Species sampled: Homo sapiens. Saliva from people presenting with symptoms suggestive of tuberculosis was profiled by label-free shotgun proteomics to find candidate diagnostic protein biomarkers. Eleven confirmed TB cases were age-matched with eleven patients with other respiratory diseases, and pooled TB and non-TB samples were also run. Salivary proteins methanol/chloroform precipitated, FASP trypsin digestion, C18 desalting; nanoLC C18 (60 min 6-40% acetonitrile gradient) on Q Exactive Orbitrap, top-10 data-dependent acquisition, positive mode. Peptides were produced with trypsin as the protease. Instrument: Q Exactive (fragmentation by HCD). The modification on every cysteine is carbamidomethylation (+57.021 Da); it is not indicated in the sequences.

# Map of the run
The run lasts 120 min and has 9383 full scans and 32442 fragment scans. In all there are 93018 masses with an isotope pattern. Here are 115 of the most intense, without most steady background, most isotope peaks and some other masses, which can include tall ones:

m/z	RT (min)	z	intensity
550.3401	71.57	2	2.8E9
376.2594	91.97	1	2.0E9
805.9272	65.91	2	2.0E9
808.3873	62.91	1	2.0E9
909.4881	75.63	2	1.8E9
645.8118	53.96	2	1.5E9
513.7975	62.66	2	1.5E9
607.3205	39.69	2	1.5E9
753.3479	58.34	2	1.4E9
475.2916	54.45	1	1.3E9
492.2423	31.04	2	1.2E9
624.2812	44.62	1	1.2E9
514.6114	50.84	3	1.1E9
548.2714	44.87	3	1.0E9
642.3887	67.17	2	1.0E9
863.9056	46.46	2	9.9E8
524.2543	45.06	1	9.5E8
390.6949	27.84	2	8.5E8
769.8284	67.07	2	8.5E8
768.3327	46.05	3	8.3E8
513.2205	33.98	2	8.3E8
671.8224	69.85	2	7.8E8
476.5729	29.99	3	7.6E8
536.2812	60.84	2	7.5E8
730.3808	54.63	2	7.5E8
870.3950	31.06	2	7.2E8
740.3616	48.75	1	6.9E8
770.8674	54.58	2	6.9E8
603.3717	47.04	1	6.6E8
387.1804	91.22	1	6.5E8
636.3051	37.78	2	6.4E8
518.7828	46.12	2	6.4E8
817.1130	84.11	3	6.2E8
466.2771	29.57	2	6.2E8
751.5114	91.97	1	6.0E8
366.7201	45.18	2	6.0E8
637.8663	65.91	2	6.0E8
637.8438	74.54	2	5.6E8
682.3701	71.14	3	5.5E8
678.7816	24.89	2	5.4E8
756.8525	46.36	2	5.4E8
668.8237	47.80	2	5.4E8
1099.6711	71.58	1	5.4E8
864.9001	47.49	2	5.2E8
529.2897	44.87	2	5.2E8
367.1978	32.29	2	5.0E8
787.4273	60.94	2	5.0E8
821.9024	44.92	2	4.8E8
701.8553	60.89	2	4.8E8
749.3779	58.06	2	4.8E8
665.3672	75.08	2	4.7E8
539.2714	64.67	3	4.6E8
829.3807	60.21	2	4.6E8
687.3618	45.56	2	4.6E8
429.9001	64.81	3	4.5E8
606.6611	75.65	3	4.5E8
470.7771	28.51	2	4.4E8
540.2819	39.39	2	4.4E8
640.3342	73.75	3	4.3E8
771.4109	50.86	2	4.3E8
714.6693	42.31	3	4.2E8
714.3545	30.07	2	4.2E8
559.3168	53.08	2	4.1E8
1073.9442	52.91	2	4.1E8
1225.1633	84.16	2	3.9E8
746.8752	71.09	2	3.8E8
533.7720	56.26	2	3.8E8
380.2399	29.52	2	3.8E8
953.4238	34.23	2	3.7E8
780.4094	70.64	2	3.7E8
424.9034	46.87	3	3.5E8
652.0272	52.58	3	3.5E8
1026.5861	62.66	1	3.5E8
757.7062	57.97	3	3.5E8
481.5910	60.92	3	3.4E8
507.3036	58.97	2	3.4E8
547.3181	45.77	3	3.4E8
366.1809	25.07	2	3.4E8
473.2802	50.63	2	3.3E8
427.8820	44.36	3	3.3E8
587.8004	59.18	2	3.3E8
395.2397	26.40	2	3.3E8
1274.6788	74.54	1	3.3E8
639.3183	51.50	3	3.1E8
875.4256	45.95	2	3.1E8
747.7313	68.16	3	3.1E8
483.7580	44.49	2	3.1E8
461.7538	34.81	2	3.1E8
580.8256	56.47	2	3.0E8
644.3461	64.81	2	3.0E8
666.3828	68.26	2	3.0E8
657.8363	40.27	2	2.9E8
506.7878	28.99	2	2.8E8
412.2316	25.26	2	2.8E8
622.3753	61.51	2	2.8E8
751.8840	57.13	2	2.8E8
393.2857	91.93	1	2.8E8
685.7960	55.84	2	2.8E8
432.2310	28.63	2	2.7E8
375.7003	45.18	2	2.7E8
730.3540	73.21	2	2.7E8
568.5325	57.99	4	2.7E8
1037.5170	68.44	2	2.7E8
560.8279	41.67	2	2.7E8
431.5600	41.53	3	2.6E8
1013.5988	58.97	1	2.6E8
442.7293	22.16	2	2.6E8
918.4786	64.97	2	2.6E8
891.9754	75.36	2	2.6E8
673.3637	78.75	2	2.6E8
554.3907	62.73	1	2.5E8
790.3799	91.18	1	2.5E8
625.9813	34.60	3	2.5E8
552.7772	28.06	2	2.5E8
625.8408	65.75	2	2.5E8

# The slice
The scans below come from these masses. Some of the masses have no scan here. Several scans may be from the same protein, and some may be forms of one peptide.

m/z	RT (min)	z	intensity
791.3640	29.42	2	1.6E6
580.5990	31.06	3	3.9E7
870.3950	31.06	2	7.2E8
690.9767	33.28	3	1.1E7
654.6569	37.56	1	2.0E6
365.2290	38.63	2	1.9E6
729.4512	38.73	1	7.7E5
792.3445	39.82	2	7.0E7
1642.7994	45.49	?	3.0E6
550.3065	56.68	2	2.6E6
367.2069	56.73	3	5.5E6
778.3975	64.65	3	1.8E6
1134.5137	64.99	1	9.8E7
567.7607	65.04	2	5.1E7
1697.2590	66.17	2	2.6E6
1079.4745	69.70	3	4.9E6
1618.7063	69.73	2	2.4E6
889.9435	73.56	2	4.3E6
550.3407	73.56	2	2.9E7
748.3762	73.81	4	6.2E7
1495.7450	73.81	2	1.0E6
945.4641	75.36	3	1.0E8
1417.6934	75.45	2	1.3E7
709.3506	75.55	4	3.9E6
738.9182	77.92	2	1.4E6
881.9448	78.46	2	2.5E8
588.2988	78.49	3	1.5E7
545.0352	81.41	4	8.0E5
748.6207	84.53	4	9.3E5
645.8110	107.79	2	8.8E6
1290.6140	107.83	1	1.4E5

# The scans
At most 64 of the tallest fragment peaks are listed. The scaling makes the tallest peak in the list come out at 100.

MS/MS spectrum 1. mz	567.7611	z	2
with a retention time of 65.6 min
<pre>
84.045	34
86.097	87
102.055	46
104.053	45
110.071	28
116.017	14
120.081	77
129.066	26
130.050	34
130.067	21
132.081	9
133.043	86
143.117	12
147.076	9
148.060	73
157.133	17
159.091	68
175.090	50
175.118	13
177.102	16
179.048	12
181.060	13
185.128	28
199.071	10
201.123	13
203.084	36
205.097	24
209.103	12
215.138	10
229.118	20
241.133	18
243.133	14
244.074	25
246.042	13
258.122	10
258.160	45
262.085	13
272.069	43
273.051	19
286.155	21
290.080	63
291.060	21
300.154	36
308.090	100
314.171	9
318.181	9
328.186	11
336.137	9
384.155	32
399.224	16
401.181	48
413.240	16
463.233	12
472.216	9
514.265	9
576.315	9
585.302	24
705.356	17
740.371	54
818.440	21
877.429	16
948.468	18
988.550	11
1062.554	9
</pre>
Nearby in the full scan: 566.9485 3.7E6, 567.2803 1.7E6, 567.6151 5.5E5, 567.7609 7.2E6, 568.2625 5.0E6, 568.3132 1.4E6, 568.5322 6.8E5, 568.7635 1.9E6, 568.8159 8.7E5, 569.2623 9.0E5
Interpreted peaks: y1 +E 148.060, y2 +C 308.090, b2 +WV 286.155, b3 +D 401.181, b4 +I 514.265, b5 +A 585.302, y1-H2O 130.050, y2-H2O 290.080, a2 258.160, int DIA 300.154, int ALE 314.171, int VDI 328.186, int VDIA 399.224, int DIAL 413.240, E-H2O immonium 84.045, L/I immonium 86.097, E immonium 102.055, C(cam) immonium 133.043, W immonium 159.091
Peptide call: WVDIALECE
ID confidence: 99%
Protein: Alpha-amylase 1A (AMY1A, P0DUB6) (or a close relative)

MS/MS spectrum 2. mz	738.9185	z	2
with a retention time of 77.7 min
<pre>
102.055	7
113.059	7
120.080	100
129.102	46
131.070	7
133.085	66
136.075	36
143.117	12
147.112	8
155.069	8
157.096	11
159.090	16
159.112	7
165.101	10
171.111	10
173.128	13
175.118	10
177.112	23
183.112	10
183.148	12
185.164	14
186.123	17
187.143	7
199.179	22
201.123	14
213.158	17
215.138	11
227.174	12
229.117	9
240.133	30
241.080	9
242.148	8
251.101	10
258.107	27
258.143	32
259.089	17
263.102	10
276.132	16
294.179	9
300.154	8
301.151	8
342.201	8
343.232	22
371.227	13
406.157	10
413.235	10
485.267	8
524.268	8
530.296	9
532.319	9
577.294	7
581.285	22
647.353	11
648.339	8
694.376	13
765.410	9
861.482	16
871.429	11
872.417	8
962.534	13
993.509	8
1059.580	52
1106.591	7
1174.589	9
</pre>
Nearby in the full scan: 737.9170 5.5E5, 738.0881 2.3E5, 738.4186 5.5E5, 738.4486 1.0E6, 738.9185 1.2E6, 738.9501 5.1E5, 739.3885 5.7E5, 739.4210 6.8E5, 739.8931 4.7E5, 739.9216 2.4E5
Interpreted peaks: y4 524.268, y5 +G 581.285, y6 +L 694.376, y7 +A 765.410, y9 +DL 993.509, y10 +L 1106.591, b2 +LS 201.123, b3 +G 258.143, b4 +L 371.227, y8-NH3 861.482, b2-H2O 183.112, b3-H2O 240.133, b11-H2O 2+ 532.319, a2 173.128, a4 343.232, int ALG 242.148, int DLA 300.154, int GKD 301.151, int LLD 342.201, int LDLA 413.235, Y immonium 136.075
Peptide call: LSGLLDLALGKDYV
ID confidence: 99%
Protein: Alpha-amylase 1A (AMY1A, P0DUB6)

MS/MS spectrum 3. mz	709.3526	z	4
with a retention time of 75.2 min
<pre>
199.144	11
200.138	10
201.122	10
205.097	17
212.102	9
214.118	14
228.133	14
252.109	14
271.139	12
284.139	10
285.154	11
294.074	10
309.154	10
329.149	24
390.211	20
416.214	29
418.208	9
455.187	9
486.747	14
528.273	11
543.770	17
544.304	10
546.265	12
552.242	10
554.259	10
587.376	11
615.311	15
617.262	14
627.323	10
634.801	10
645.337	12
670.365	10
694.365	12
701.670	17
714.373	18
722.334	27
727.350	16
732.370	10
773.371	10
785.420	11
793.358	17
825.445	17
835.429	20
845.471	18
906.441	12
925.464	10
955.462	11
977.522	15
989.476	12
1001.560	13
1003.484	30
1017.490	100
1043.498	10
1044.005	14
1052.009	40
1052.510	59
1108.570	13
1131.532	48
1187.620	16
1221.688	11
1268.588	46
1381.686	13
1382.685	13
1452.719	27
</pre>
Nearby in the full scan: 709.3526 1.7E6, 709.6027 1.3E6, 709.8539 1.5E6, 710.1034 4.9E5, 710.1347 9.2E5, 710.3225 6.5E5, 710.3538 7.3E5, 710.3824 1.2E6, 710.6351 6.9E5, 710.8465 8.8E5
Interpreted peaks: y4 617.262, y5 +R 773.371, y7 +PF 1017.490, y8 +N 1131.532, y9 +H 1268.588, y9 2+ 634.801, y10 +I 1381.686, y11 +A 1452.719, y16 2+ 1003.484, y17 2+ +P 1052.009, y17 3+ 701.670, b2 +GF 205.097, b5 +GGV 418.208, b6 +Q 546.265, b7 +V 645.337, b8 +S 732.370, y17-NH3 2+ 1043.498, b7-H2O 627.323, a5 390.211, int VQ-CO 200.138, int PN 212.102, int NV 214.118, int VQ 228.133, int HN 252.109, int PW 284.139, int GVQ 285.154, int PPN 309.154, int PNEN 455.187, int PPNEN 552.242, int PNENV 554.259, y17-NH3 2+ M+1 1044.005, y17 2+ M+1 1052.510, y10 M+1 1382.685
Peptide call: GFGGVQVSPPNENVAIHNPFRPWWE
ID confidence: 99%
Protein: Alpha-amylase 1A (AMY1A, P0DUB6) (or a close relative)

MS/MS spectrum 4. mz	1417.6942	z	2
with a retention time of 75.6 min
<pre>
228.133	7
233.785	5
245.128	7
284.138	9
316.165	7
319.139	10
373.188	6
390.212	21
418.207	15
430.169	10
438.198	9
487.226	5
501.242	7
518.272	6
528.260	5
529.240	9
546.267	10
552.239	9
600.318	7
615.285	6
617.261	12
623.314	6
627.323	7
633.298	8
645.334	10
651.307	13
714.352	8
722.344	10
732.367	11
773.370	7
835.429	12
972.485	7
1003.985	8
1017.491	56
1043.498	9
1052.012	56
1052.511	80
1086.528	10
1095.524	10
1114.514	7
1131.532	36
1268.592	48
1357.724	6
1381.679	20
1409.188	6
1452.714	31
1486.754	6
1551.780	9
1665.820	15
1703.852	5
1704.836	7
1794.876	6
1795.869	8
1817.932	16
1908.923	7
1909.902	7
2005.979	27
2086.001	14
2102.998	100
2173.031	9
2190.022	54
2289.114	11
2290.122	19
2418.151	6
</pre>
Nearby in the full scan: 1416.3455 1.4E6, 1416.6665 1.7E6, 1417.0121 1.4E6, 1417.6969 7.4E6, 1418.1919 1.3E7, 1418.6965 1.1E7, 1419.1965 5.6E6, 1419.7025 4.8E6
The same neutral mass as scan 3, at another charge and at about the same time. The peaks in common include scan 3's b8, y5, y7, y8, y9, y10, y11 and y17 2+.
Interpreted peaks: y5 773.370, y7 +PF 1017.491, y8 +N 1131.532, y9 +H 1268.592, y10 +I 1381.679, y11 +A 1452.714, y12 +V 1551.780, y13 +N 1665.820, y14 +E 1794.876, y15 +N 1908.923, y16 +P 2005.979, y17 +P 2102.998, y17 2+ 1052.012, y18 +S 2190.022, y18 2+ 1095.524, y19 +V 2289.114, b4 319.139, b5 +V 418.207, b6 +Q 546.267, b7 +V 645.334, b8 +S 732.367, b17 1703.852, y8-NH3 1114.514, y17-NH3 2086.001, y17-NH3 2+ 1043.498, y18-NH3 2173.031, y18-H2O 2+ 1086.528, b6-H2O 528.260, b6-NH3 529.240, b7-H2O 627.323, b8-H2O 714.352, a5 390.212, a6 518.272, precursor-NH3 2+ 1409.188, int VQ 228.133, int PF 245.128, int PW 284.138, int PPNE 438.198, int PPNEN 552.239, int PPNENV 651.307, y17 2+ M+1 1052.511, y14 M+1 1795.869, y19 M+1 2290.122
Peptide call: GFGGVQVSPPNENVAIHNPFRPWWE
ID confidence: 99%
Protein: Alpha-amylase 1A (AMY1A, P0DUB6) (or a close relative)

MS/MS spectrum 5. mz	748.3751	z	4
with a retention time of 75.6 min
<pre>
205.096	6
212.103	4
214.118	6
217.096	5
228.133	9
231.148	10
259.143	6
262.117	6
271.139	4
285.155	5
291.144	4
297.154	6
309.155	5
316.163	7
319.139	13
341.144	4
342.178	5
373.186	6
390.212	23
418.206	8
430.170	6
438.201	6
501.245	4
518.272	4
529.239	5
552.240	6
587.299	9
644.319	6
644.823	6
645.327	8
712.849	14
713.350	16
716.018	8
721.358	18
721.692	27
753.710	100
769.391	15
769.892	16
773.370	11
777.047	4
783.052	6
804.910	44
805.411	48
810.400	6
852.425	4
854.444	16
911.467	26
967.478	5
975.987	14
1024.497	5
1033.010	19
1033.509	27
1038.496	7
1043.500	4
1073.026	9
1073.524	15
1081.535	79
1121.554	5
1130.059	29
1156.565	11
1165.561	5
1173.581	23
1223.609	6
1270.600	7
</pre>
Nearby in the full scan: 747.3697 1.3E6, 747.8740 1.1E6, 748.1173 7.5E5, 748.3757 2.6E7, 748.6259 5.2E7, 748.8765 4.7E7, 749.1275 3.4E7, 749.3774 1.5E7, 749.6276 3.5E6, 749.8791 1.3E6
Relative to scan 3, the neutral mass is about 156.09 Da heavier. Shared peaks include that scan's b2, b5 and b7. Moved by the same mass, divided by the ion's charge: that scan's y7 to 1173.581 (y8 here), y9 2+ to 712.849 (y10 2+ here), y16 2+ to 1081.535 (y17 2+ here), y17 2+ to 1130.059 (y18 2+ here), y17 3+ to 753.710 (y18 3+ here).
Interpreted peaks: y5 773.370, y8 +PFR 1173.581, y8 2+ 587.299, y9 2+ +N 644.319, y10 2+ +H 712.849, y11 2+ +I 769.391, y12 2+ +A 804.910, y13 2+ +V 854.444, y14 2+ +N 911.467, y15 2+ +E 975.987, y16 2+ +N 1033.010, y17 2+ +P 1081.535, y17 3+ 721.358, y18 2+ +P 1130.059, y18 3+ 753.710, b2 +GF 205.096, b3 +G 262.117, b4 +G 319.139, b5 +V 418.206, b7 +QV 645.327, b17 2+ 852.425, y8-NH3 1156.565, y9-NH3 1270.600, y15-NH3 2+ 967.478, y16-NH3 2+ 1024.497, y17-NH3 2+ 1073.026, y18-NH3 2+ 1121.554, b6-NH3 529.239, a4 291.144, a5 390.212, int PN 212.103, int NV 214.118, int VQ 228.133, int GVQ 285.155, int PPN 309.155, int PNE 341.144, int GGVQ 342.178, int PPNEN 552.240, y9 2+ M+1 644.823, y10 2+ M+1 713.350, y17 3+ M+1 721.692, y11 2+ M+1 769.892, y12 2+ M+1 805.411, y16 2+ M+1 1033.509, y17-NH3 2+ M+1 1073.524
Peptide call: GFGGVQVSPPNENVAIHNPFRPWWER
ID confidence: 99%
Protein: Alpha-amylase 1A (AMY1A, P0DUB6) (or a close relative)

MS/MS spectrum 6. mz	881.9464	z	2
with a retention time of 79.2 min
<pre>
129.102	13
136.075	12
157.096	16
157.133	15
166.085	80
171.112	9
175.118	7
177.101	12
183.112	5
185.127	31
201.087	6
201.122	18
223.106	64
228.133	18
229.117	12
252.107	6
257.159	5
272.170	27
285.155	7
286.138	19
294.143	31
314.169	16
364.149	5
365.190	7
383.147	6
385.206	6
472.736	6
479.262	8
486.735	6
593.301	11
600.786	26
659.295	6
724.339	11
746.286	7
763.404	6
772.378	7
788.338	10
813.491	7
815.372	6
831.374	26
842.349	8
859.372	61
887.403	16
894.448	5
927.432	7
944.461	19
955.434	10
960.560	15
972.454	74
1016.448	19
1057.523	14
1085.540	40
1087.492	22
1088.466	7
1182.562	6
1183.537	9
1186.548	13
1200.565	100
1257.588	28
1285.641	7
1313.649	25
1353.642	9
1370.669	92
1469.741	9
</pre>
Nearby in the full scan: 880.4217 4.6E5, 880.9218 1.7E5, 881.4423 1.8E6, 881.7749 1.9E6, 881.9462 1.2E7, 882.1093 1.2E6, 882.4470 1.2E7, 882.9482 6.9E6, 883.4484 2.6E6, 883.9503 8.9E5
Interpreted peaks: y1 +F 166.085, y2 +G 223.106, y3 +A 294.143, b2 +IA 185.127, b3 +E 314.169, b7 859.372, b8 +L 972.454, b8 2+ 486.735, b9 +I 1085.540, b10 +D 1200.565, b10 2+ 600.786, b11 +I 1313.649, b12 +G 1370.669, b13 +V 1469.741, b7-NH3 842.349, b8-NH3 955.434, b10-H2O 1182.562, b10-NH3 1183.537, b12-NH3 1353.642, a2 157.133, a7 831.374, a8 944.461, int GV-CO 129.102, int GV 157.096, int IG 171.112, int AE 201.087, int ID-CO 201.122, int GVA 228.133, int ID 229.117, int NH 252.107, int GVAG 285.155, int DIG 286.138, int AEY 364.149, int NHL 365.190, int MNH 383.147, int DIGV 385.206, int HLID 479.262, Y immonium 136.075
Peptide call: IAEYMNHLIDIGVAGF
ID confidence: 99%
Protein: Alpha-amylase 1A (AMY1A, P0DUB6) (or a close relative)

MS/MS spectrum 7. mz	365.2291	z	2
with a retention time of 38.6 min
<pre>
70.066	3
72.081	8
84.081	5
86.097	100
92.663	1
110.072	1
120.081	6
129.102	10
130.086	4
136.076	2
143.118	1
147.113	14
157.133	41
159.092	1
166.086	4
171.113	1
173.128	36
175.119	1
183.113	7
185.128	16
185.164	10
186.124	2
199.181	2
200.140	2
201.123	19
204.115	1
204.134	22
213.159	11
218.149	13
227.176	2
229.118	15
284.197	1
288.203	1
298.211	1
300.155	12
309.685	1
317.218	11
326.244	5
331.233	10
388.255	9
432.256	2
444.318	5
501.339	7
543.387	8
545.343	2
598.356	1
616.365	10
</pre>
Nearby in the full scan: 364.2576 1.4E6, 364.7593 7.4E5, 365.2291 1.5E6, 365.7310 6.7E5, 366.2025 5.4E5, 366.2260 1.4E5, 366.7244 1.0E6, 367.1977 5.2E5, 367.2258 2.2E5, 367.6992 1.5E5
Interpreted peaks: y1 +K 147.113, y2 +G 204.134, y3 +L 317.218, y4 +A 388.255, y5 +L 501.339, y6 +D 616.365, b2 +LD 229.118, y1-H2O 129.102, y1-NH3 130.086, y2-H2O 186.124, y6-H2O 598.356, a2 201.123, int LG-CO 143.118, int LA-CO 157.133, int LG 171.113, int LA 185.128, int LAL 298.211, int DLA 300.155, K-NH3 immonium 84.081, L/I immonium 86.097
Peptide call: LDLALGK
ID confidence: 98%
Protein: Alpha-amylase 1A (AMY1A, P0DUB6)

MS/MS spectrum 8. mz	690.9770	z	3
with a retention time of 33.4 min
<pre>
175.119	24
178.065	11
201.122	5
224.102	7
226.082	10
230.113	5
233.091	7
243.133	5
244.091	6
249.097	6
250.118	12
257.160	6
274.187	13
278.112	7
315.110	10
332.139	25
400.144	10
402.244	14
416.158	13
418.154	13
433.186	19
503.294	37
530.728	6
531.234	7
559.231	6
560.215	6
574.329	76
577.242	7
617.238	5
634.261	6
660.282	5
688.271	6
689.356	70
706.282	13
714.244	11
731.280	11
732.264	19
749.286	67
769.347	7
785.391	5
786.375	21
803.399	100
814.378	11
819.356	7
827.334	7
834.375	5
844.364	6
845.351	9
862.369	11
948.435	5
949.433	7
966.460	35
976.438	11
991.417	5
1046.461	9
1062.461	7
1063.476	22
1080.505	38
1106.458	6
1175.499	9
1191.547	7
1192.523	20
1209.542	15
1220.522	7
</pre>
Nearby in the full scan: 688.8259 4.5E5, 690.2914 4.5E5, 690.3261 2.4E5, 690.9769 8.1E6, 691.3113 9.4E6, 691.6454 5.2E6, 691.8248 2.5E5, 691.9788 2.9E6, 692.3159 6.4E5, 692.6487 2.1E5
Interpreted peaks: y1 +R 175.119, y2 +V 274.187, y3 +Q 402.244, y4 +T 503.294, y5 +A 574.329, y6 +D 689.356, y7 +N 803.399, y8 +Y 966.460, y9 +N 1080.505, y10 +E 1209.542, b2 +[Carbamyl]-CK 332.139, b3 +T 433.186, b5 +GS 577.242, b6 +G 634.261, b7 +D 749.286, b8 +I 862.369, b9 +E 991.417, y2-NH3 257.160, y7-H2O 785.391, y7-NH3 786.375, y8-NH3 949.433, y9-NH3 1063.476, y10-H2O 1191.547, y10-NH3 1192.523, b2-NH3 315.110, b3-NH3 416.158, b5-H2O 559.231, b5-NH3 560.215, b6-NH3 617.238, b7-H2O 731.280, b7-NH3 732.264, b8-H2O 844.364, b8-NH3 845.351, a8 834.375, int EN-H2O 226.082, int TQ 230.113, int IE 243.133, int EN 244.091, int NY-CO 250.118, int NY 278.112
Peptide call: [Carbamyl]-CKTGSGDIENYNDATQVR
ID confidence: 70%
Other contenders: CK[Carbamyl]TGSGDIENYNDATQVR (prob. 20%)
Too few site-determining ions to place the modification firmly.
Protein: Alpha-amylase 1A (AMY1A, P0DUB6) (or a close relative)

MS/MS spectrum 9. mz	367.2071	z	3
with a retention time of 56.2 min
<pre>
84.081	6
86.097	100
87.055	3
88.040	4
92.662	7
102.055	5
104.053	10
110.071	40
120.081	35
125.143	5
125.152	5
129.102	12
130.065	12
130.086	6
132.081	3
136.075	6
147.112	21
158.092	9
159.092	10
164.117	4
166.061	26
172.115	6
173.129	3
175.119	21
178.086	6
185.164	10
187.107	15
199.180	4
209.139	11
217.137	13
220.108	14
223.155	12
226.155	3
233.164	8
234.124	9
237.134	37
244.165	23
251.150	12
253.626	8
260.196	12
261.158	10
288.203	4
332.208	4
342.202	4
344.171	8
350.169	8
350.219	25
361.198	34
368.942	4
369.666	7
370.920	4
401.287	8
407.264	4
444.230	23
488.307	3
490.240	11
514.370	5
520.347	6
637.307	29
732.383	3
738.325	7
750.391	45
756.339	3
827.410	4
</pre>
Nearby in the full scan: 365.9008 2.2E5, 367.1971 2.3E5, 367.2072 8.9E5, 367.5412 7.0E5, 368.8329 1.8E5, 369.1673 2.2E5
Interpreted peaks: y1 +R 175.119, y2 +W 361.198, y3 +E 490.240, y4 +F 637.307, y5 +L 750.391, y6 2+ +H 444.230, b3 +IVH 350.219, y1-NH3 158.092, y2-NH3 344.171, y5-H2O 732.383, b3-H2O 332.208, a2 185.164, int VH-CO 209.139, int HL-CO 223.155, int LF-CO 233.164, int VH 237.134, int HL 251.150, int LF 261.158, L/I immonium 86.097, E immonium 102.055, H immonium 110.071, F immonium 120.081, W immonium 159.092
Peptide call: IVHLFEWR
ID confidence: 99%
Protein: Alpha-amylase 1A (AMY1A, P0DUB6) (or a close relative)

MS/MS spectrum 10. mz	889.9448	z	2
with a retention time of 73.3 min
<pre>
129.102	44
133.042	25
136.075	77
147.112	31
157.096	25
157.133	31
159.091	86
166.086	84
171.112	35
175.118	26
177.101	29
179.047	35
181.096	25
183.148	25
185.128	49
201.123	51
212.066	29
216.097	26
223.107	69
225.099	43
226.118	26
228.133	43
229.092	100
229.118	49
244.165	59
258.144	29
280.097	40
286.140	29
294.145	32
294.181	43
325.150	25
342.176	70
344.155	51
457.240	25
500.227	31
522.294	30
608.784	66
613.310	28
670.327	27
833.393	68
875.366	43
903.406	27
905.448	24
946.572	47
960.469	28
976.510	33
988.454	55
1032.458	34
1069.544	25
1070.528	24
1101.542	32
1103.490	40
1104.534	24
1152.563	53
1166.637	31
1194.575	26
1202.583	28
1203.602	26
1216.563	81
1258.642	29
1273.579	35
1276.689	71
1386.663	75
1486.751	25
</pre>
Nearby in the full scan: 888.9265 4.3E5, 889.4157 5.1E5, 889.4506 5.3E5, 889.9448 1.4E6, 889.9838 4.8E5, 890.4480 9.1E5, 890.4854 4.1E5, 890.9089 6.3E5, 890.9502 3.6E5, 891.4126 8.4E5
Relative to scan 6, the neutral mass is about 16.00 Da heavier. Recurring here: scan 6's b2, y1, y2 and y3. Moved by the same mass, divided by the ion's charge: that scan's b7 to 875.366, b8 to 988.454, b9 to 1101.542, b10 to 1216.563, b10 2+ to 608.784.
Interpreted peaks: y1 +F 166.086, y2 +G 223.107, y3 +A 294.145, y15 2+ 833.393, b2 +IA 185.128, b7 875.366, b8 +L 988.454, b9 +I 1101.542, b10 +D 1216.563, b10 2+ 608.784, b12 +IG 1386.663, b10-CH4SO 1152.563, a2 157.133, int GVA 228.133, int DIG 286.140, Y immonium 136.075
Peptide call: IAEYM[Oxidation]NHLIDIGVAGF
ID confidence: 99%
Protein: Alpha-amylase 1A (AMY1A, P0DUB6) (or a close relative)

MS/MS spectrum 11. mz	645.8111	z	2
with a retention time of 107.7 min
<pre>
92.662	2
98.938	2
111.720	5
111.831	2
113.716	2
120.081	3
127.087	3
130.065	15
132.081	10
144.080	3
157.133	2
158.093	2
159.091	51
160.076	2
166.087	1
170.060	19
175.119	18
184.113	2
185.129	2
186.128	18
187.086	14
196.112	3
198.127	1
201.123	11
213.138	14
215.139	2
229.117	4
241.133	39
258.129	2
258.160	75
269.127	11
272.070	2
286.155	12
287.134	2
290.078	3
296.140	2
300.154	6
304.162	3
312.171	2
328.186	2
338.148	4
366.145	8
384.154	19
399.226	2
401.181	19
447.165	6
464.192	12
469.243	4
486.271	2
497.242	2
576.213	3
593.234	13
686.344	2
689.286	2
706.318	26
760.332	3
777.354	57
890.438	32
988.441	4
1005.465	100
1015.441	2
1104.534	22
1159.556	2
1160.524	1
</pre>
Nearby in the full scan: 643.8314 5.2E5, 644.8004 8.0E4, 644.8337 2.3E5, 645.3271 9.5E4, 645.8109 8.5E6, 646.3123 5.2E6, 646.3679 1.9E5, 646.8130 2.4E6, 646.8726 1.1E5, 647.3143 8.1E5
Against scan 1, the neutral mass is about 156.10 Da heavier. The peaks in common include that scan's b2 and b3. Moved by the same mass: scan 1's y1 to 304.162 (y2 here), y2 to 464.192 (y3 here).
Interpreted peaks: y1 +R 175.119, y2 +E 304.162, y3 +C 464.192, y4 +E 593.234, y5 +L 706.318, y6 +A 777.354, y7 +I 890.438, y8 +D 1005.465, y9 +V 1104.534, b2 +WV 286.155, b3 +D 401.181, y1-NH3 158.093, y2-NH3 287.134, y3-NH3 447.165, y4-NH3 576.213, y5-NH3 689.286, y6-NH3 760.332, y8-NH3 988.441, a2 258.160, int IA-CO 157.133, int IA 185.129, int DI-CO 201.123, int DI 229.117, int EC-H2O 272.070, int EC 290.078, int DIA 300.154, int VDI 328.186, int VDIA 399.226, W immonium 159.091
Peptide call: WVDIALECER
ID confidence: 99%
Protein: Alpha-amylase 1A (AMY1A, P0DUB6) (or a close relative)

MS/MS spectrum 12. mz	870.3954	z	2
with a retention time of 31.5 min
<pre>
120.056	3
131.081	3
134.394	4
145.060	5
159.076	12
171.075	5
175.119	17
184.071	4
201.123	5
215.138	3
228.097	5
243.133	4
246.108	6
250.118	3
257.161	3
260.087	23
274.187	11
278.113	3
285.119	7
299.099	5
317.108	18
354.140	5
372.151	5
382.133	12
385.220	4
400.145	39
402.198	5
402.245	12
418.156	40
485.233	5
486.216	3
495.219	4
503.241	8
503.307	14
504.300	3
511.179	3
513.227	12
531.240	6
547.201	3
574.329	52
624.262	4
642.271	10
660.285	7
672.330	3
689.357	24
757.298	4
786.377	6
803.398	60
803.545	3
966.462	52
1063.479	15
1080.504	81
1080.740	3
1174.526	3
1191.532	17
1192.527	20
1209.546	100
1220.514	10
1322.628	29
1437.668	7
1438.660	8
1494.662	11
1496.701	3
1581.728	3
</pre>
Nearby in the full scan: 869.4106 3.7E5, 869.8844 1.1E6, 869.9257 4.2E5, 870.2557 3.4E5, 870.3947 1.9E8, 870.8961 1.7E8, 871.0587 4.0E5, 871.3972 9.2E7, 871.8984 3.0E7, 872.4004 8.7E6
Interpreted peaks: y1 +R 175.119, y2 +V 274.187, y3 +Q 402.245, y5 +AT 574.329, y6 +D 689.357, y7 +N 803.398, y8 +Y 966.462, y9 +N 1080.504, y10 +E 1209.546, y11 +I 1322.628, y12 +D 1437.668, b2 +TG 159.076, b3 +S 246.108, b5 +GD 418.156, b6 +I 531.240, b7 +E 660.285, y2-NH3 257.161, y3-NH3 385.220, y6-NH3 672.330, y7-NH3 786.377, y9-NH3 1063.479, y10-H2O 1191.532, y10-NH3 1192.527, b3-H2O 228.097, b4-H2O 285.119, b5-H2O 400.145, b6-H2O 513.227, b7-H2O 642.271, b8-NH3 757.298, a2 131.081, int GS 145.060, int IE-CO 215.138, int IE 243.133, int NY-CO 250.118, int SGD 260.087, int NY 278.113, int GSGD 317.108, y12 M+1 1438.660
Peptide call: TGSGDIENYNDATQVR
ID confidence: 99%
Protein: Alpha-amylase 1A (AMY1A, P0DUB6) (or a close relative)

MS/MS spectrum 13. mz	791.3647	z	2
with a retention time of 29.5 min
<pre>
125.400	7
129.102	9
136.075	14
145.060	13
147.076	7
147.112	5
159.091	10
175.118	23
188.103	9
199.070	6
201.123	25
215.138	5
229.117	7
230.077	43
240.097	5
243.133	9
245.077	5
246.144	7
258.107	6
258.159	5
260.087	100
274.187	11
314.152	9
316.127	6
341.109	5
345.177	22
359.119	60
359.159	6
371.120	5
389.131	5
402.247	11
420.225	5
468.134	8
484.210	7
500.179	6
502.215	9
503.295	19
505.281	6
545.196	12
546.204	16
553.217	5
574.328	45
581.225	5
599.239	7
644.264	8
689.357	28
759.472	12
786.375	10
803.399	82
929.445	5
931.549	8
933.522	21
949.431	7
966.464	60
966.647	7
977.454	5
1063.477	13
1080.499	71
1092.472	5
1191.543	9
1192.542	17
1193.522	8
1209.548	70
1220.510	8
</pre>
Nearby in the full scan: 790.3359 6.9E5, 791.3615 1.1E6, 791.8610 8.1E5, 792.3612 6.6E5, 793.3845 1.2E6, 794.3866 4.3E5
Compared with scan 12, the neutral mass is about 158.06 Da lighter. The peaks in common include that scan's y2, y3, y5, y6, y7, y8, y9 and y10. Moved by the same mass: that scan's b5 to 260.087 (b3 here), b7 to 502.215 (b5 here).
Interpreted peaks: y1 +R 175.118, y2 +V 274.187, y3 +Q 402.247, y4 +T 503.295, y5 +A 574.328, y6 +D 689.357, y7 +N 803.399, y8 +Y 966.464, y9 +N 1080.499, y10 +E 1209.548, b2 +SG 145.060, b3 +D 260.087, b5 +IE 502.215, y7-NH3 786.375, y8-NH3 949.431, y9-NH3 1063.477, y10-H2O 1191.543, int DI-CO 201.123, int IE-CO 215.138, int DI 229.117, int ND 230.077, int IE 243.133, Y immonium 136.075
Peptide call: SGDIENYNDATQVR
ID confidence: 99%
Protein: Alpha-amylase 1A (AMY1A, P0DUB6) (or a close relative)

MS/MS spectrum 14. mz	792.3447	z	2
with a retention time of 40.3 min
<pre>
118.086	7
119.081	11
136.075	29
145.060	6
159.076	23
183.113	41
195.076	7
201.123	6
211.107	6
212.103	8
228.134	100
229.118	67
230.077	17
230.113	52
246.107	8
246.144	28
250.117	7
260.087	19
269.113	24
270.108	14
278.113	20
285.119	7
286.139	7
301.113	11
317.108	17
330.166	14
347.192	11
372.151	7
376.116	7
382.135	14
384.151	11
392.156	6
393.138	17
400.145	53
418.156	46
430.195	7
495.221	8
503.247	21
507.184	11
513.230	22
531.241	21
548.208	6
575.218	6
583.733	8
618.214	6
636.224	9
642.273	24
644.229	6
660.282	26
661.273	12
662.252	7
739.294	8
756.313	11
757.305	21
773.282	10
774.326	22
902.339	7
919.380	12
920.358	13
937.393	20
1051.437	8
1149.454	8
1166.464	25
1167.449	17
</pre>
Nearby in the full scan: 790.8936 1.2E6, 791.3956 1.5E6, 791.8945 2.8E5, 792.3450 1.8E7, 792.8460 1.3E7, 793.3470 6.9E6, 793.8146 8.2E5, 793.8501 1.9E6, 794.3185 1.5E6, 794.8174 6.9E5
Against scan 12, the neutral mass is about 156.10 Da lighter. Recurring here: that scan's b2, b3, b5, b6 and b7. Moved by the same mass: scan 12's y2 to 118.086 (y1 here), y3 to 246.144 (y2 here).
Interpreted peaks: y1 +V 118.086, y2 +Q 246.144, y3 +T 347.192, b2 +TG 159.076, b3 +S 246.107, b5 +GD 418.156, b6 +I 531.241, b7 +E 660.282, b8 +N 774.326, b9 +Y 937.393, b10 +N 1051.437, b11 +D 1166.464, y2-H2O 228.134, y2-NH3 229.118, y3-NH3 330.166, b4-H2O 285.119, b5-H2O 400.145, b6-H2O 513.230, b7-H2O 642.273, b8-H2O 756.313, b8-NH3 757.305, b9-H2O 919.380, b9-NH3 920.358, a6 503.247, int GS 145.060, int TQ-H2O 212.103, int ND 230.077, int TQ 230.113, int NY-CO 250.117, int SGD 260.087, int NY 278.113, int GDI 286.139, int NDA 301.113, int GSGD 317.108, int NYN 392.156, int YND 393.138, int NYND 507.184, Y immonium 136.075
Peptide call: TGSGDIENYNDATQV
ID confidence: 99%
Protein: Alpha-amylase 1A (AMY1A, P0DUB6) (or a close relative)

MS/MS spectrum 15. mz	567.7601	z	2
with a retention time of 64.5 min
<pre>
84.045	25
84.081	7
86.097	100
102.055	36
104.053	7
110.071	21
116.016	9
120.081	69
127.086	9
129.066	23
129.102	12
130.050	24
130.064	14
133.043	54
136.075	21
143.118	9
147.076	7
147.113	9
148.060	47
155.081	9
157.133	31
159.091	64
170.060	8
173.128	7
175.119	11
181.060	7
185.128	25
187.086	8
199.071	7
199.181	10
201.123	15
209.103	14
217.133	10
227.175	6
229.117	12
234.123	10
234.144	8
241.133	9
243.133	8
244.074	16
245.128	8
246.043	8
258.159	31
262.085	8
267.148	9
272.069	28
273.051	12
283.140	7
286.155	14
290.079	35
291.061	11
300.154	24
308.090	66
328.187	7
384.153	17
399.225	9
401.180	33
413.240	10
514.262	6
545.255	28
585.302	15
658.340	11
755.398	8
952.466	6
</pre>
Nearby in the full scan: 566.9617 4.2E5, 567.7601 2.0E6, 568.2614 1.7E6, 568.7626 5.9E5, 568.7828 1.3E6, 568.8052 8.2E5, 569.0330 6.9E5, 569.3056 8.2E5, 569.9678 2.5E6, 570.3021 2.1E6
The same precursor as scan 1. Recurring here: scan 1's b2, b3, b4, b5, y1 and y2.
Interpreted peaks: y1 +E 148.060, y2 +C 308.090, b2 +WV 286.155, b3 +D 401.180, b4 +I 514.262, b5 +A 585.302, y1-H2O 130.050, y2-H2O 290.079, a2 258.159, int DIA 300.154, int VDI 328.187, int VDIA 399.225, int DIAL 413.240, E-H2O immonium 84.045, L/I immonium 86.097, E immonium 102.055, C(cam) immonium 133.043, W immonium 159.091
Peptide call: WVDIALECE
ID confidence: 99%
Protein: Alpha-amylase 1A (AMY1A, P0DUB6) (or a close relative)

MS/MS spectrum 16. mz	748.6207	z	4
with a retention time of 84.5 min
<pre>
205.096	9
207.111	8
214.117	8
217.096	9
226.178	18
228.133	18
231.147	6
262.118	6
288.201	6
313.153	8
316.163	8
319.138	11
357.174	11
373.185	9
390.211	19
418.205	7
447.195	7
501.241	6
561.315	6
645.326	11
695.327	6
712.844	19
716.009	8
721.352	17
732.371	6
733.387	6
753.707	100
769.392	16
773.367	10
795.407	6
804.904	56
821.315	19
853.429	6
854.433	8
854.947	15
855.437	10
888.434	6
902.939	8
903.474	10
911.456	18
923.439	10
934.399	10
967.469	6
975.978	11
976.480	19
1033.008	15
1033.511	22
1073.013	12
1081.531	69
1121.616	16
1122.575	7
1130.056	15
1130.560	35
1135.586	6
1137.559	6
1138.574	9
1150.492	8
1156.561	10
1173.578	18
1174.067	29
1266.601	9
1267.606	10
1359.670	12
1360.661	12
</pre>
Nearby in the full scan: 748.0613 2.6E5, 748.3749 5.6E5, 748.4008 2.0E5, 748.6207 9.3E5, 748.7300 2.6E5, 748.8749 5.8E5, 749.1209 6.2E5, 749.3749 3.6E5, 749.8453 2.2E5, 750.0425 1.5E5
Interpreted peaks: y5 773.367, y8 +PFR 1173.578, y10 2+ +HN 712.844, y11 2+ +I 769.392, y12 2+ +A 804.904, y13 2+ +V 854.433, y14 2+ +N 911.456, y15 2+ +E 975.978, y16 2+ +N[Deamidated] 1033.511, y18 2+ +PP 1130.560, y19 2+ +S 1174.067, b2 +GF 205.096, b3 +G 262.118, b4 +G 319.138, b5 +V 418.205, b7 +QV 645.326, b8 +S 732.371, y8-NH3 1156.561, y14-NH3 2+ 902.939, y15-NH3 2+ 967.469, y17-H2O 2+ 1073.013, a5 390.211, int GGV 214.117, y15 2+ M+1 976.480
Peptide call: GFGGVQVSPPN[Deamidated]ENVAIHNPFRPWWER
ID confidence: 30%
Other contenders: GFGGVQVSPPNENVAIHNPFRPWWER picked at isotope +1 (prob. 10%)
Deamidation and a 13C precursor both add about 1 Da.
Protein: Alpha-amylase 1A (AMY1A, P0DUB6) (or a close relative), if the peptide is right

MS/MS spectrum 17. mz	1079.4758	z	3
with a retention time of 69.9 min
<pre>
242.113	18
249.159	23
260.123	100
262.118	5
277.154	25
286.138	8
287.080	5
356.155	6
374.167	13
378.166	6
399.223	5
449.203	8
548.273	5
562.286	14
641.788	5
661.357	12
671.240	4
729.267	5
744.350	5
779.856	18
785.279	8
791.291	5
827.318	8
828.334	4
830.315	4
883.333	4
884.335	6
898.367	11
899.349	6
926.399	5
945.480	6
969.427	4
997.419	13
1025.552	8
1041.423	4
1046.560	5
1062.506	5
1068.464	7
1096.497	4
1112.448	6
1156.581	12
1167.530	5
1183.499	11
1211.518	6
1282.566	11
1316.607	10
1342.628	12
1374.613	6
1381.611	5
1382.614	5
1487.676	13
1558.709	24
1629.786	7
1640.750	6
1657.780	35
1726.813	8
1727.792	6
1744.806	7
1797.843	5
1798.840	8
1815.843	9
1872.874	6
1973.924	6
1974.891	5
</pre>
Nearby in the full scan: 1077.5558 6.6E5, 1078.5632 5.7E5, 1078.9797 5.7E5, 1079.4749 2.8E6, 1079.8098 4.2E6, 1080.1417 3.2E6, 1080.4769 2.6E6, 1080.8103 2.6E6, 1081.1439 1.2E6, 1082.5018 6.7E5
Interpreted peaks: y3 +PGS 260.123, y4 +N 374.167, b2 +IY 277.154, b5 +VDA 562.286, b6 +V 661.357, b9 +INH 1025.552, b10 +M 1156.581, b11 +C 1316.607, b13 +GN 1487.676, b13 2+ 744.350, b14 +A 1558.709, b14 2+ 779.856, b15 +V 1657.780, b16 +S 1744.806, b17 +A 1815.843, b18 +G 1872.874, b19 +T 1973.924, y3-H2O 242.113, y4-H2O 356.155, b15-NH3 1640.750, b16-H2O 1726.813, b16-NH3 1727.792, b17-H2O 1797.843, b17-NH3 1798.840, a2 249.159, a15 1629.786, int FN 262.118, int VDA 286.138, int YVD 378.166, int DAVI 399.223, int YVDA 449.203
Peptide call: IYVDAVINHMCGNAVSAGTSSTCGSYFNPGS
ID confidence: 99%
Protein: Alpha-amylase 1A (AMY1A, P0DUB6) (or a close relative)

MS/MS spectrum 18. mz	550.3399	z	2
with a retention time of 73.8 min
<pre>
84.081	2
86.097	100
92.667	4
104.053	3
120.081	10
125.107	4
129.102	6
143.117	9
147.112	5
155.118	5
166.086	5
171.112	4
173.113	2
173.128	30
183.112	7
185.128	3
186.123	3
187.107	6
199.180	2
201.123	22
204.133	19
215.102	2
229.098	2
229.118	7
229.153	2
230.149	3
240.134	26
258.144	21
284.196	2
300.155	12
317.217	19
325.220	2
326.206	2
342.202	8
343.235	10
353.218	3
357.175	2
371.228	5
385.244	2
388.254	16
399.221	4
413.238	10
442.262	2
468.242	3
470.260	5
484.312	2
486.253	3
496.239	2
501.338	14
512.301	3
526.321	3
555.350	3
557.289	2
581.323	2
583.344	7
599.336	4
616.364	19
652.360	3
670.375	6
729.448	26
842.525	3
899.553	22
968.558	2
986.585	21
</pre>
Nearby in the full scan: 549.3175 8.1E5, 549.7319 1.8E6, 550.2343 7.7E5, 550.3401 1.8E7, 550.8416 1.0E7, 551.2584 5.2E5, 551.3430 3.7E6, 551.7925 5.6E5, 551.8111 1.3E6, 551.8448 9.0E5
Compared with scan 7, the neutral mass is about 370.22 Da heavier. Recurring here: scan 7's y1, y2, y3, y4, y5 and y6. Moved by the same mass: that scan's b2 to 599.336 (b6 here).
Interpreted peaks: y1 +K 147.112, y2 +G 204.133, y3 +L 317.217, y4 +A 388.254, y5 +L 501.338, y6 +D 616.364, y7 +L 729.448, y8 +L 842.525, y9 +G 899.553, y10 +S 986.585, b2 +LS 201.123, b3 +G 258.144, b4 +L 371.228, b5 +L 484.312, b6 +D 599.336, y1-H2O 129.102, y2-H2O 186.123, y2-NH3 187.107, b2-H2O 183.112, b3-H2O 240.134, b4-H2O 353.218, b6-H2O 581.323, a2 173.128, a3 230.149, a4 343.235, int GL-CO 143.117, int GL 171.112, int LA 185.128, int LD 229.118, int GLL 284.196, int DLA 300.155, int LLD 342.202, int GLLD 399.221, int LDLA 413.238, K-NH3 immonium 84.081, L/I immonium 86.097
Peptide call: LSGLLDLALGK
ID confidence: 99%
Protein: Alpha-amylase 1A (AMY1A, P0DUB6)

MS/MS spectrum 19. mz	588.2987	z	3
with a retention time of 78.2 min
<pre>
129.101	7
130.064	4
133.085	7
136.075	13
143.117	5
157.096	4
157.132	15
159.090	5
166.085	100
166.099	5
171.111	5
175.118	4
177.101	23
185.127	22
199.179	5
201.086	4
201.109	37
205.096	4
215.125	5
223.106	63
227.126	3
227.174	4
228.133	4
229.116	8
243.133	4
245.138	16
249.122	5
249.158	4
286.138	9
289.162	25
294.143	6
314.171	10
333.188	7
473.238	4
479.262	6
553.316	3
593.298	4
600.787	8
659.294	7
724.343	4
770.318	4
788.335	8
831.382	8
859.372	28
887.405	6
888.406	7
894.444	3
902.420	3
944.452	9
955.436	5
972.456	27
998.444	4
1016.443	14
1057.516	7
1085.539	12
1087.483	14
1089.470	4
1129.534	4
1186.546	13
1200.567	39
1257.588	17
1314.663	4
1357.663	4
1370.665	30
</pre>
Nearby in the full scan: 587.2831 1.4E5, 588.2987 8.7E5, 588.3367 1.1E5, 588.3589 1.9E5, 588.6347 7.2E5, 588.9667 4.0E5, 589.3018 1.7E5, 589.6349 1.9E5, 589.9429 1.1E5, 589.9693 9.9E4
The same neutral mass as scan 6, at another charge. Recurring here: scan 6's b8, b9, b10, b10 2+, b12, y1, y2 and y3.
Interpreted peaks: y1 +F 166.085, y2 +G 223.106, y3 +A 294.143, b2 +IA 185.127, b3 +E 314.171, b7 859.372, b8 +L 972.456, b9 +I 1085.539, b10 +D 1200.567, b10 2+ 600.787, b12 +IG 1370.665, y2-H2O 205.096, b8-NH3 955.436, a2 157.132, a7 831.382, int GV-CO 129.101, int IG-CO 143.117, int GV 157.096, int IG 171.111, int LI-CO 199.179, int AE 201.086, int LI 227.174, int GVA 228.133, int ID 229.116, int DIG 286.138, int HLID 479.262, Y immonium 136.075
Peptide call: IAEYMNHLIDIGVAGF
ID confidence: 99%
Protein: Alpha-amylase 1A (AMY1A, P0DUB6) (or a close relative)

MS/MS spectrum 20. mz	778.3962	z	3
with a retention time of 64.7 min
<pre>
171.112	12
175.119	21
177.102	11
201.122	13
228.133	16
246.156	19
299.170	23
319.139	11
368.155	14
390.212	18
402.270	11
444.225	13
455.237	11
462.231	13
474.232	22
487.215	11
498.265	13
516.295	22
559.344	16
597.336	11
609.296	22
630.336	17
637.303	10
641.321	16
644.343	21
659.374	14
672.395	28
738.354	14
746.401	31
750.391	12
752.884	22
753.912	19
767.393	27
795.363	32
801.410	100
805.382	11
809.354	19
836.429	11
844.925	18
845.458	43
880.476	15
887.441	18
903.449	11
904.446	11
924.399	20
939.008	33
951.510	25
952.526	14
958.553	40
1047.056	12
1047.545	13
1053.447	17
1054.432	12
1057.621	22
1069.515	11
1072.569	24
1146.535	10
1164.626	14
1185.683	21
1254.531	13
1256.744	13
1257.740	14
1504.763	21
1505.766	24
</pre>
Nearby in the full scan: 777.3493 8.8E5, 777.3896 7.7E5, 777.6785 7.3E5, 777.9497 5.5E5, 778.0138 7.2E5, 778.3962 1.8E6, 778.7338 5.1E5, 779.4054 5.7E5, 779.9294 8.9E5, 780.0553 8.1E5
Relative to scan 4, the neutral mass is about 501.21 Da lighter. Shared peaks include scan 4's b4. Shifted by that mass: scan 4's y7 to 516.295 (y4 here), y8 to 630.336 (y5 here), y9 to 767.393 (y6 here), y10 to 880.476 (y7 here), y11 to 951.510 (y8 here).
Interpreted peaks: y4 516.295, y5 +N 630.336, y6 +H 767.393, y7 +I 880.476, y8 +A 951.510, y10 +NV 1164.626, y13 +PNE 1504.763, y13 2+ 752.884, y14 2+ +P 801.410, y15 2+ +S 844.925, b4 319.139, a2 177.102, y13 M+1 1505.766
Peptide call: GFGGVQVSPPNENVAIHNPFRP
ID confidence: 90%
Protein: Alpha-amylase 1A (AMY1A, P0DUB6) (or a close relative)

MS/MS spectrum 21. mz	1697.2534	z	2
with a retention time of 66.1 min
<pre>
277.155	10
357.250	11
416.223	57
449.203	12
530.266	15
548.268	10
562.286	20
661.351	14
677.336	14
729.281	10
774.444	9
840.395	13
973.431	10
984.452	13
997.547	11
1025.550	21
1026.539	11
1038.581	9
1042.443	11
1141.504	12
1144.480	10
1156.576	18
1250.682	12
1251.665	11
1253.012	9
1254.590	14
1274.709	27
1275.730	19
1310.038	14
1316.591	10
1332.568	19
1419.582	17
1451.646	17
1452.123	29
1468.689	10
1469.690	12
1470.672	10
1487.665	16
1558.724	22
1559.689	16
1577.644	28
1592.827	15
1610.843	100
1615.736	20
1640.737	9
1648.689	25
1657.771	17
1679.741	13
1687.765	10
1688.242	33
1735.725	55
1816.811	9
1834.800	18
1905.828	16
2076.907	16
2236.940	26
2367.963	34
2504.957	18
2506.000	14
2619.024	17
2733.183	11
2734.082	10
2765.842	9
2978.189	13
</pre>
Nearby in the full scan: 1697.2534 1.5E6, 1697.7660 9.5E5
Interpreted peaks: y4 416.223, y5 +N 530.266, y6 +F 677.336, y7 +Y 840.395, y9 +GS 984.452, y10 +C 1144.480, y12 +ST 1332.568, y13 +S 1419.582, y15 +GT 1577.644, y16 +A 1648.689, y17 +S 1735.725, y18 +V 1834.800, y19 +A 1905.828, y21 +GN 2076.907, y22 +C 2236.940, y23 +M 2367.963, y24 2+ +H 1253.012, y25 2+ +N 1310.038, y28 2+ +AVI 1451.646, b2 +IY 277.155, b5 +VDA 562.286, b6 +V 661.351, b7 +I 774.444, b9 +NH 1025.550, b10 +M 1156.576, b11 +C 1316.591, b13 +GN 1487.665, b14 +A 1558.724, b15 +V 1657.771, y18-H2O 1816.811, b13-NH3 1470.672, b15-NH3 1640.737, a9 997.547, precursor-H2O 2+ 1687.765, precursor-NH3 2+ 1688.242, int YVDA 449.203
Peptide call: IYVDAVINHMCGNAVSAGTSSTCGSYFNPGSR picked at isotope +1
ID confidence: 90%
Protein: Alpha-amylase 1A (AMY1A, P0DUB6) (or a close relative)

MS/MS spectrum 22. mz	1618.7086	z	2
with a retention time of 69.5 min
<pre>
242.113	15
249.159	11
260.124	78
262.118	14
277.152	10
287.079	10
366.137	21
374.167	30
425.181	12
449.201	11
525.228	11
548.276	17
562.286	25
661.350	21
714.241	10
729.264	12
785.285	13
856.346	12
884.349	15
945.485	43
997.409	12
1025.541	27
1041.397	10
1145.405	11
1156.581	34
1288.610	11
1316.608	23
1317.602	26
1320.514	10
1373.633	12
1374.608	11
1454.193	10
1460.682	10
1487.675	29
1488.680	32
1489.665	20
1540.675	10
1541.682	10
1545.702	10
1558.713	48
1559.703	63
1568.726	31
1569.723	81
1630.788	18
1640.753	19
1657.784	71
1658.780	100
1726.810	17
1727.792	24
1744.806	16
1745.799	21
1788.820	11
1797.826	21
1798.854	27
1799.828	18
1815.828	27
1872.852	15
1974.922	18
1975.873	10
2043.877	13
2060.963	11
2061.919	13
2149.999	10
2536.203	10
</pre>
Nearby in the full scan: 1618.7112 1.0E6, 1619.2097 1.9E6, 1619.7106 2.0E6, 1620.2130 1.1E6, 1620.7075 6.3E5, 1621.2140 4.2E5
The same neutral mass as scan 17, in a different charge state and at about the same time. Recurring here: scan 17's b13, b14, b15, b16, b17, b18, y3 and y4.
Interpreted peaks: y3 +PGS 260.124, y4 +N 374.167, b2 +IY 277.152, b5 +VDA 562.286, b6 +V 661.350, b9 +INH 1025.541, b10 +M 1156.581, b11 +C 1316.608, b12 +G 1373.633, b13 +N 1487.675, b14 +A 1558.713, b15 +V 1657.784, b16 +S 1744.806, b17 +A 1815.828, b18 +G 1872.852, b20 +TS 2060.963, y3-H2O 242.113, b14-NH3 1541.682, b15-NH3 1640.753, b16-H2O 1726.810, b16-NH3 1727.792, b17-H2O 1797.826, a2 249.159, a11 1288.610, int FN 262.118, int YFN 425.181, int YVDA 449.201, b11 M+1 1317.602, b13 M+1 1488.680, b14 M+1 1559.703, b15 M+1 1658.780, b16 M+1 1745.799
Peptide call: IYVDAVINHMCGNAVSAGTSSTCGSYFNPGS
ID confidence: 99%
Protein: Alpha-amylase 1A (AMY1A, P0DUB6) (or a close relative)

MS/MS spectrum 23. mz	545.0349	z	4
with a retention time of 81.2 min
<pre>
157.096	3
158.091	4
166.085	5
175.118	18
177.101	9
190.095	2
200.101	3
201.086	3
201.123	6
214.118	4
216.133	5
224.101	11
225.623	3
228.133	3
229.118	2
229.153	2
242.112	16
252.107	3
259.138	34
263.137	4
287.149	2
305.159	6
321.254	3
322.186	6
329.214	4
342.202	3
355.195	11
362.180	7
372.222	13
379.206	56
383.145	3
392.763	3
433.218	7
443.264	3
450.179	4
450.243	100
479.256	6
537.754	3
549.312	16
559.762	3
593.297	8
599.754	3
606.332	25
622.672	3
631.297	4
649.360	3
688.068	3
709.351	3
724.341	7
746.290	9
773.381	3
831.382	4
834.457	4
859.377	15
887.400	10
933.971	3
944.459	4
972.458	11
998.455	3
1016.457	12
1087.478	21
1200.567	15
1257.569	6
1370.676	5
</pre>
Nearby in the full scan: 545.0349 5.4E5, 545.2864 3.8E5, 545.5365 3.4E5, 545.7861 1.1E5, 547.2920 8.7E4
Interpreted peaks: -
Peptide call: none found

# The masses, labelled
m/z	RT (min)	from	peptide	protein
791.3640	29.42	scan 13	SGDIENYNDATQVR	AMY1A (or a close relative)
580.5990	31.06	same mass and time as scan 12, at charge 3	TGSGDIENYNDATQVR	AMY1A (or a close relative)
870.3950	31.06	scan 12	TGSGDIENYNDATQVR	AMY1A (or a close relative)
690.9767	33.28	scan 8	[Carbamyl]-CKTGSGDIENYNDATQVR (site uncertain)	AMY1A (or a close relative)
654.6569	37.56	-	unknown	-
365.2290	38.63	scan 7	LDLALGK	AMY1A
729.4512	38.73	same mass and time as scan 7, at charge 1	LDLALGK	AMY1A
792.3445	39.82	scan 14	TGSGDIENYNDATQV	AMY1A (or a close relative)
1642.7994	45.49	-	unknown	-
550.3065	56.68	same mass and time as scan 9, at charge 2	IVHLFEWR	AMY1A (or a close relative)
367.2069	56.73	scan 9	IVHLFEWR	AMY1A (or a close relative)
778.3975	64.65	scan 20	GFGGVQVSPPNENVAIHNPFRP	AMY1A (or a close relative)
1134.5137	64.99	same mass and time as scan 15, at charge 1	WVDIALECE	AMY1A (or a close relative)
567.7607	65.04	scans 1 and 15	WVDIALECE	AMY1A (or a close relative)
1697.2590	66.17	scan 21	IYVDAVINHMCGNAVSAGTSSTCGSYFNPGSR picked at isotope +1	AMY1A (or a close relative)
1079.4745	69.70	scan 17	IYVDAVINHMCGNAVSAGTSSTCGSYFNPGS	AMY1A (or a close relative)
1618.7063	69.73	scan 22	IYVDAVINHMCGNAVSAGTSSTCGSYFNPGS	AMY1A (or a close relative)
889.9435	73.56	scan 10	IAEYM[Oxidation]NHLIDIGVAGF	AMY1A (or a close relative)
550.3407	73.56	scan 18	LSGLLDLALGK	AMY1A
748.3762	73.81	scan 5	GFGGVQVSPPNENVAIHNPFRPWWER	AMY1A (or a close relative)
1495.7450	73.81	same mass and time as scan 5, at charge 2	GFGGVQVSPPNENVAIHNPFRPWWER	AMY1A (or a close relative)
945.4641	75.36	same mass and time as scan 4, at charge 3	GFGGVQVSPPNENVAIHNPFRPWWE	AMY1A (or a close relative)
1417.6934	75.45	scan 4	GFGGVQVSPPNENVAIHNPFRPWWE	AMY1A (or a close relative)
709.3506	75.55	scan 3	GFGGVQVSPPNENVAIHNPFRPWWE	AMY1A (or a close relative)
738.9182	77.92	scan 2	LSGLLDLALGKDYV	AMY1A
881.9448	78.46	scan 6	IAEYMNHLIDIGVAGF	AMY1A (or a close relative)
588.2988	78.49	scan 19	IAEYMNHLIDIGVAGF	AMY1A (or a close relative)
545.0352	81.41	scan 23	unknown	-
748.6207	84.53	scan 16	GFGGVQVSPPN[Deamidated]ENVAIHNPFRPWWER (only a guess)	AMY1A (or a close relative), if the peptide is right
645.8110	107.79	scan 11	WVDIALECER	AMY1A (or a close relative)
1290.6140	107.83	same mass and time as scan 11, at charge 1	WVDIALECER	AMY1A (or a close relative)

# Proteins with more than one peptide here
- Scans 1, 2, 3, 4, 5, 6, 7, 8, 9, 10, 11, 12, 13, 14, 15, 17, 18, 19, 20, 21 and 22: 16 peptides of Alpha-amylase 1A (AMY1A, P0DUB6). These scans cover residues 28-45, 51-76, 108-139, 156-173, 177-190 and 194-209 of its 511 residues. 13 of the peptides could also come from a close relative. Scan 16 may belong here too.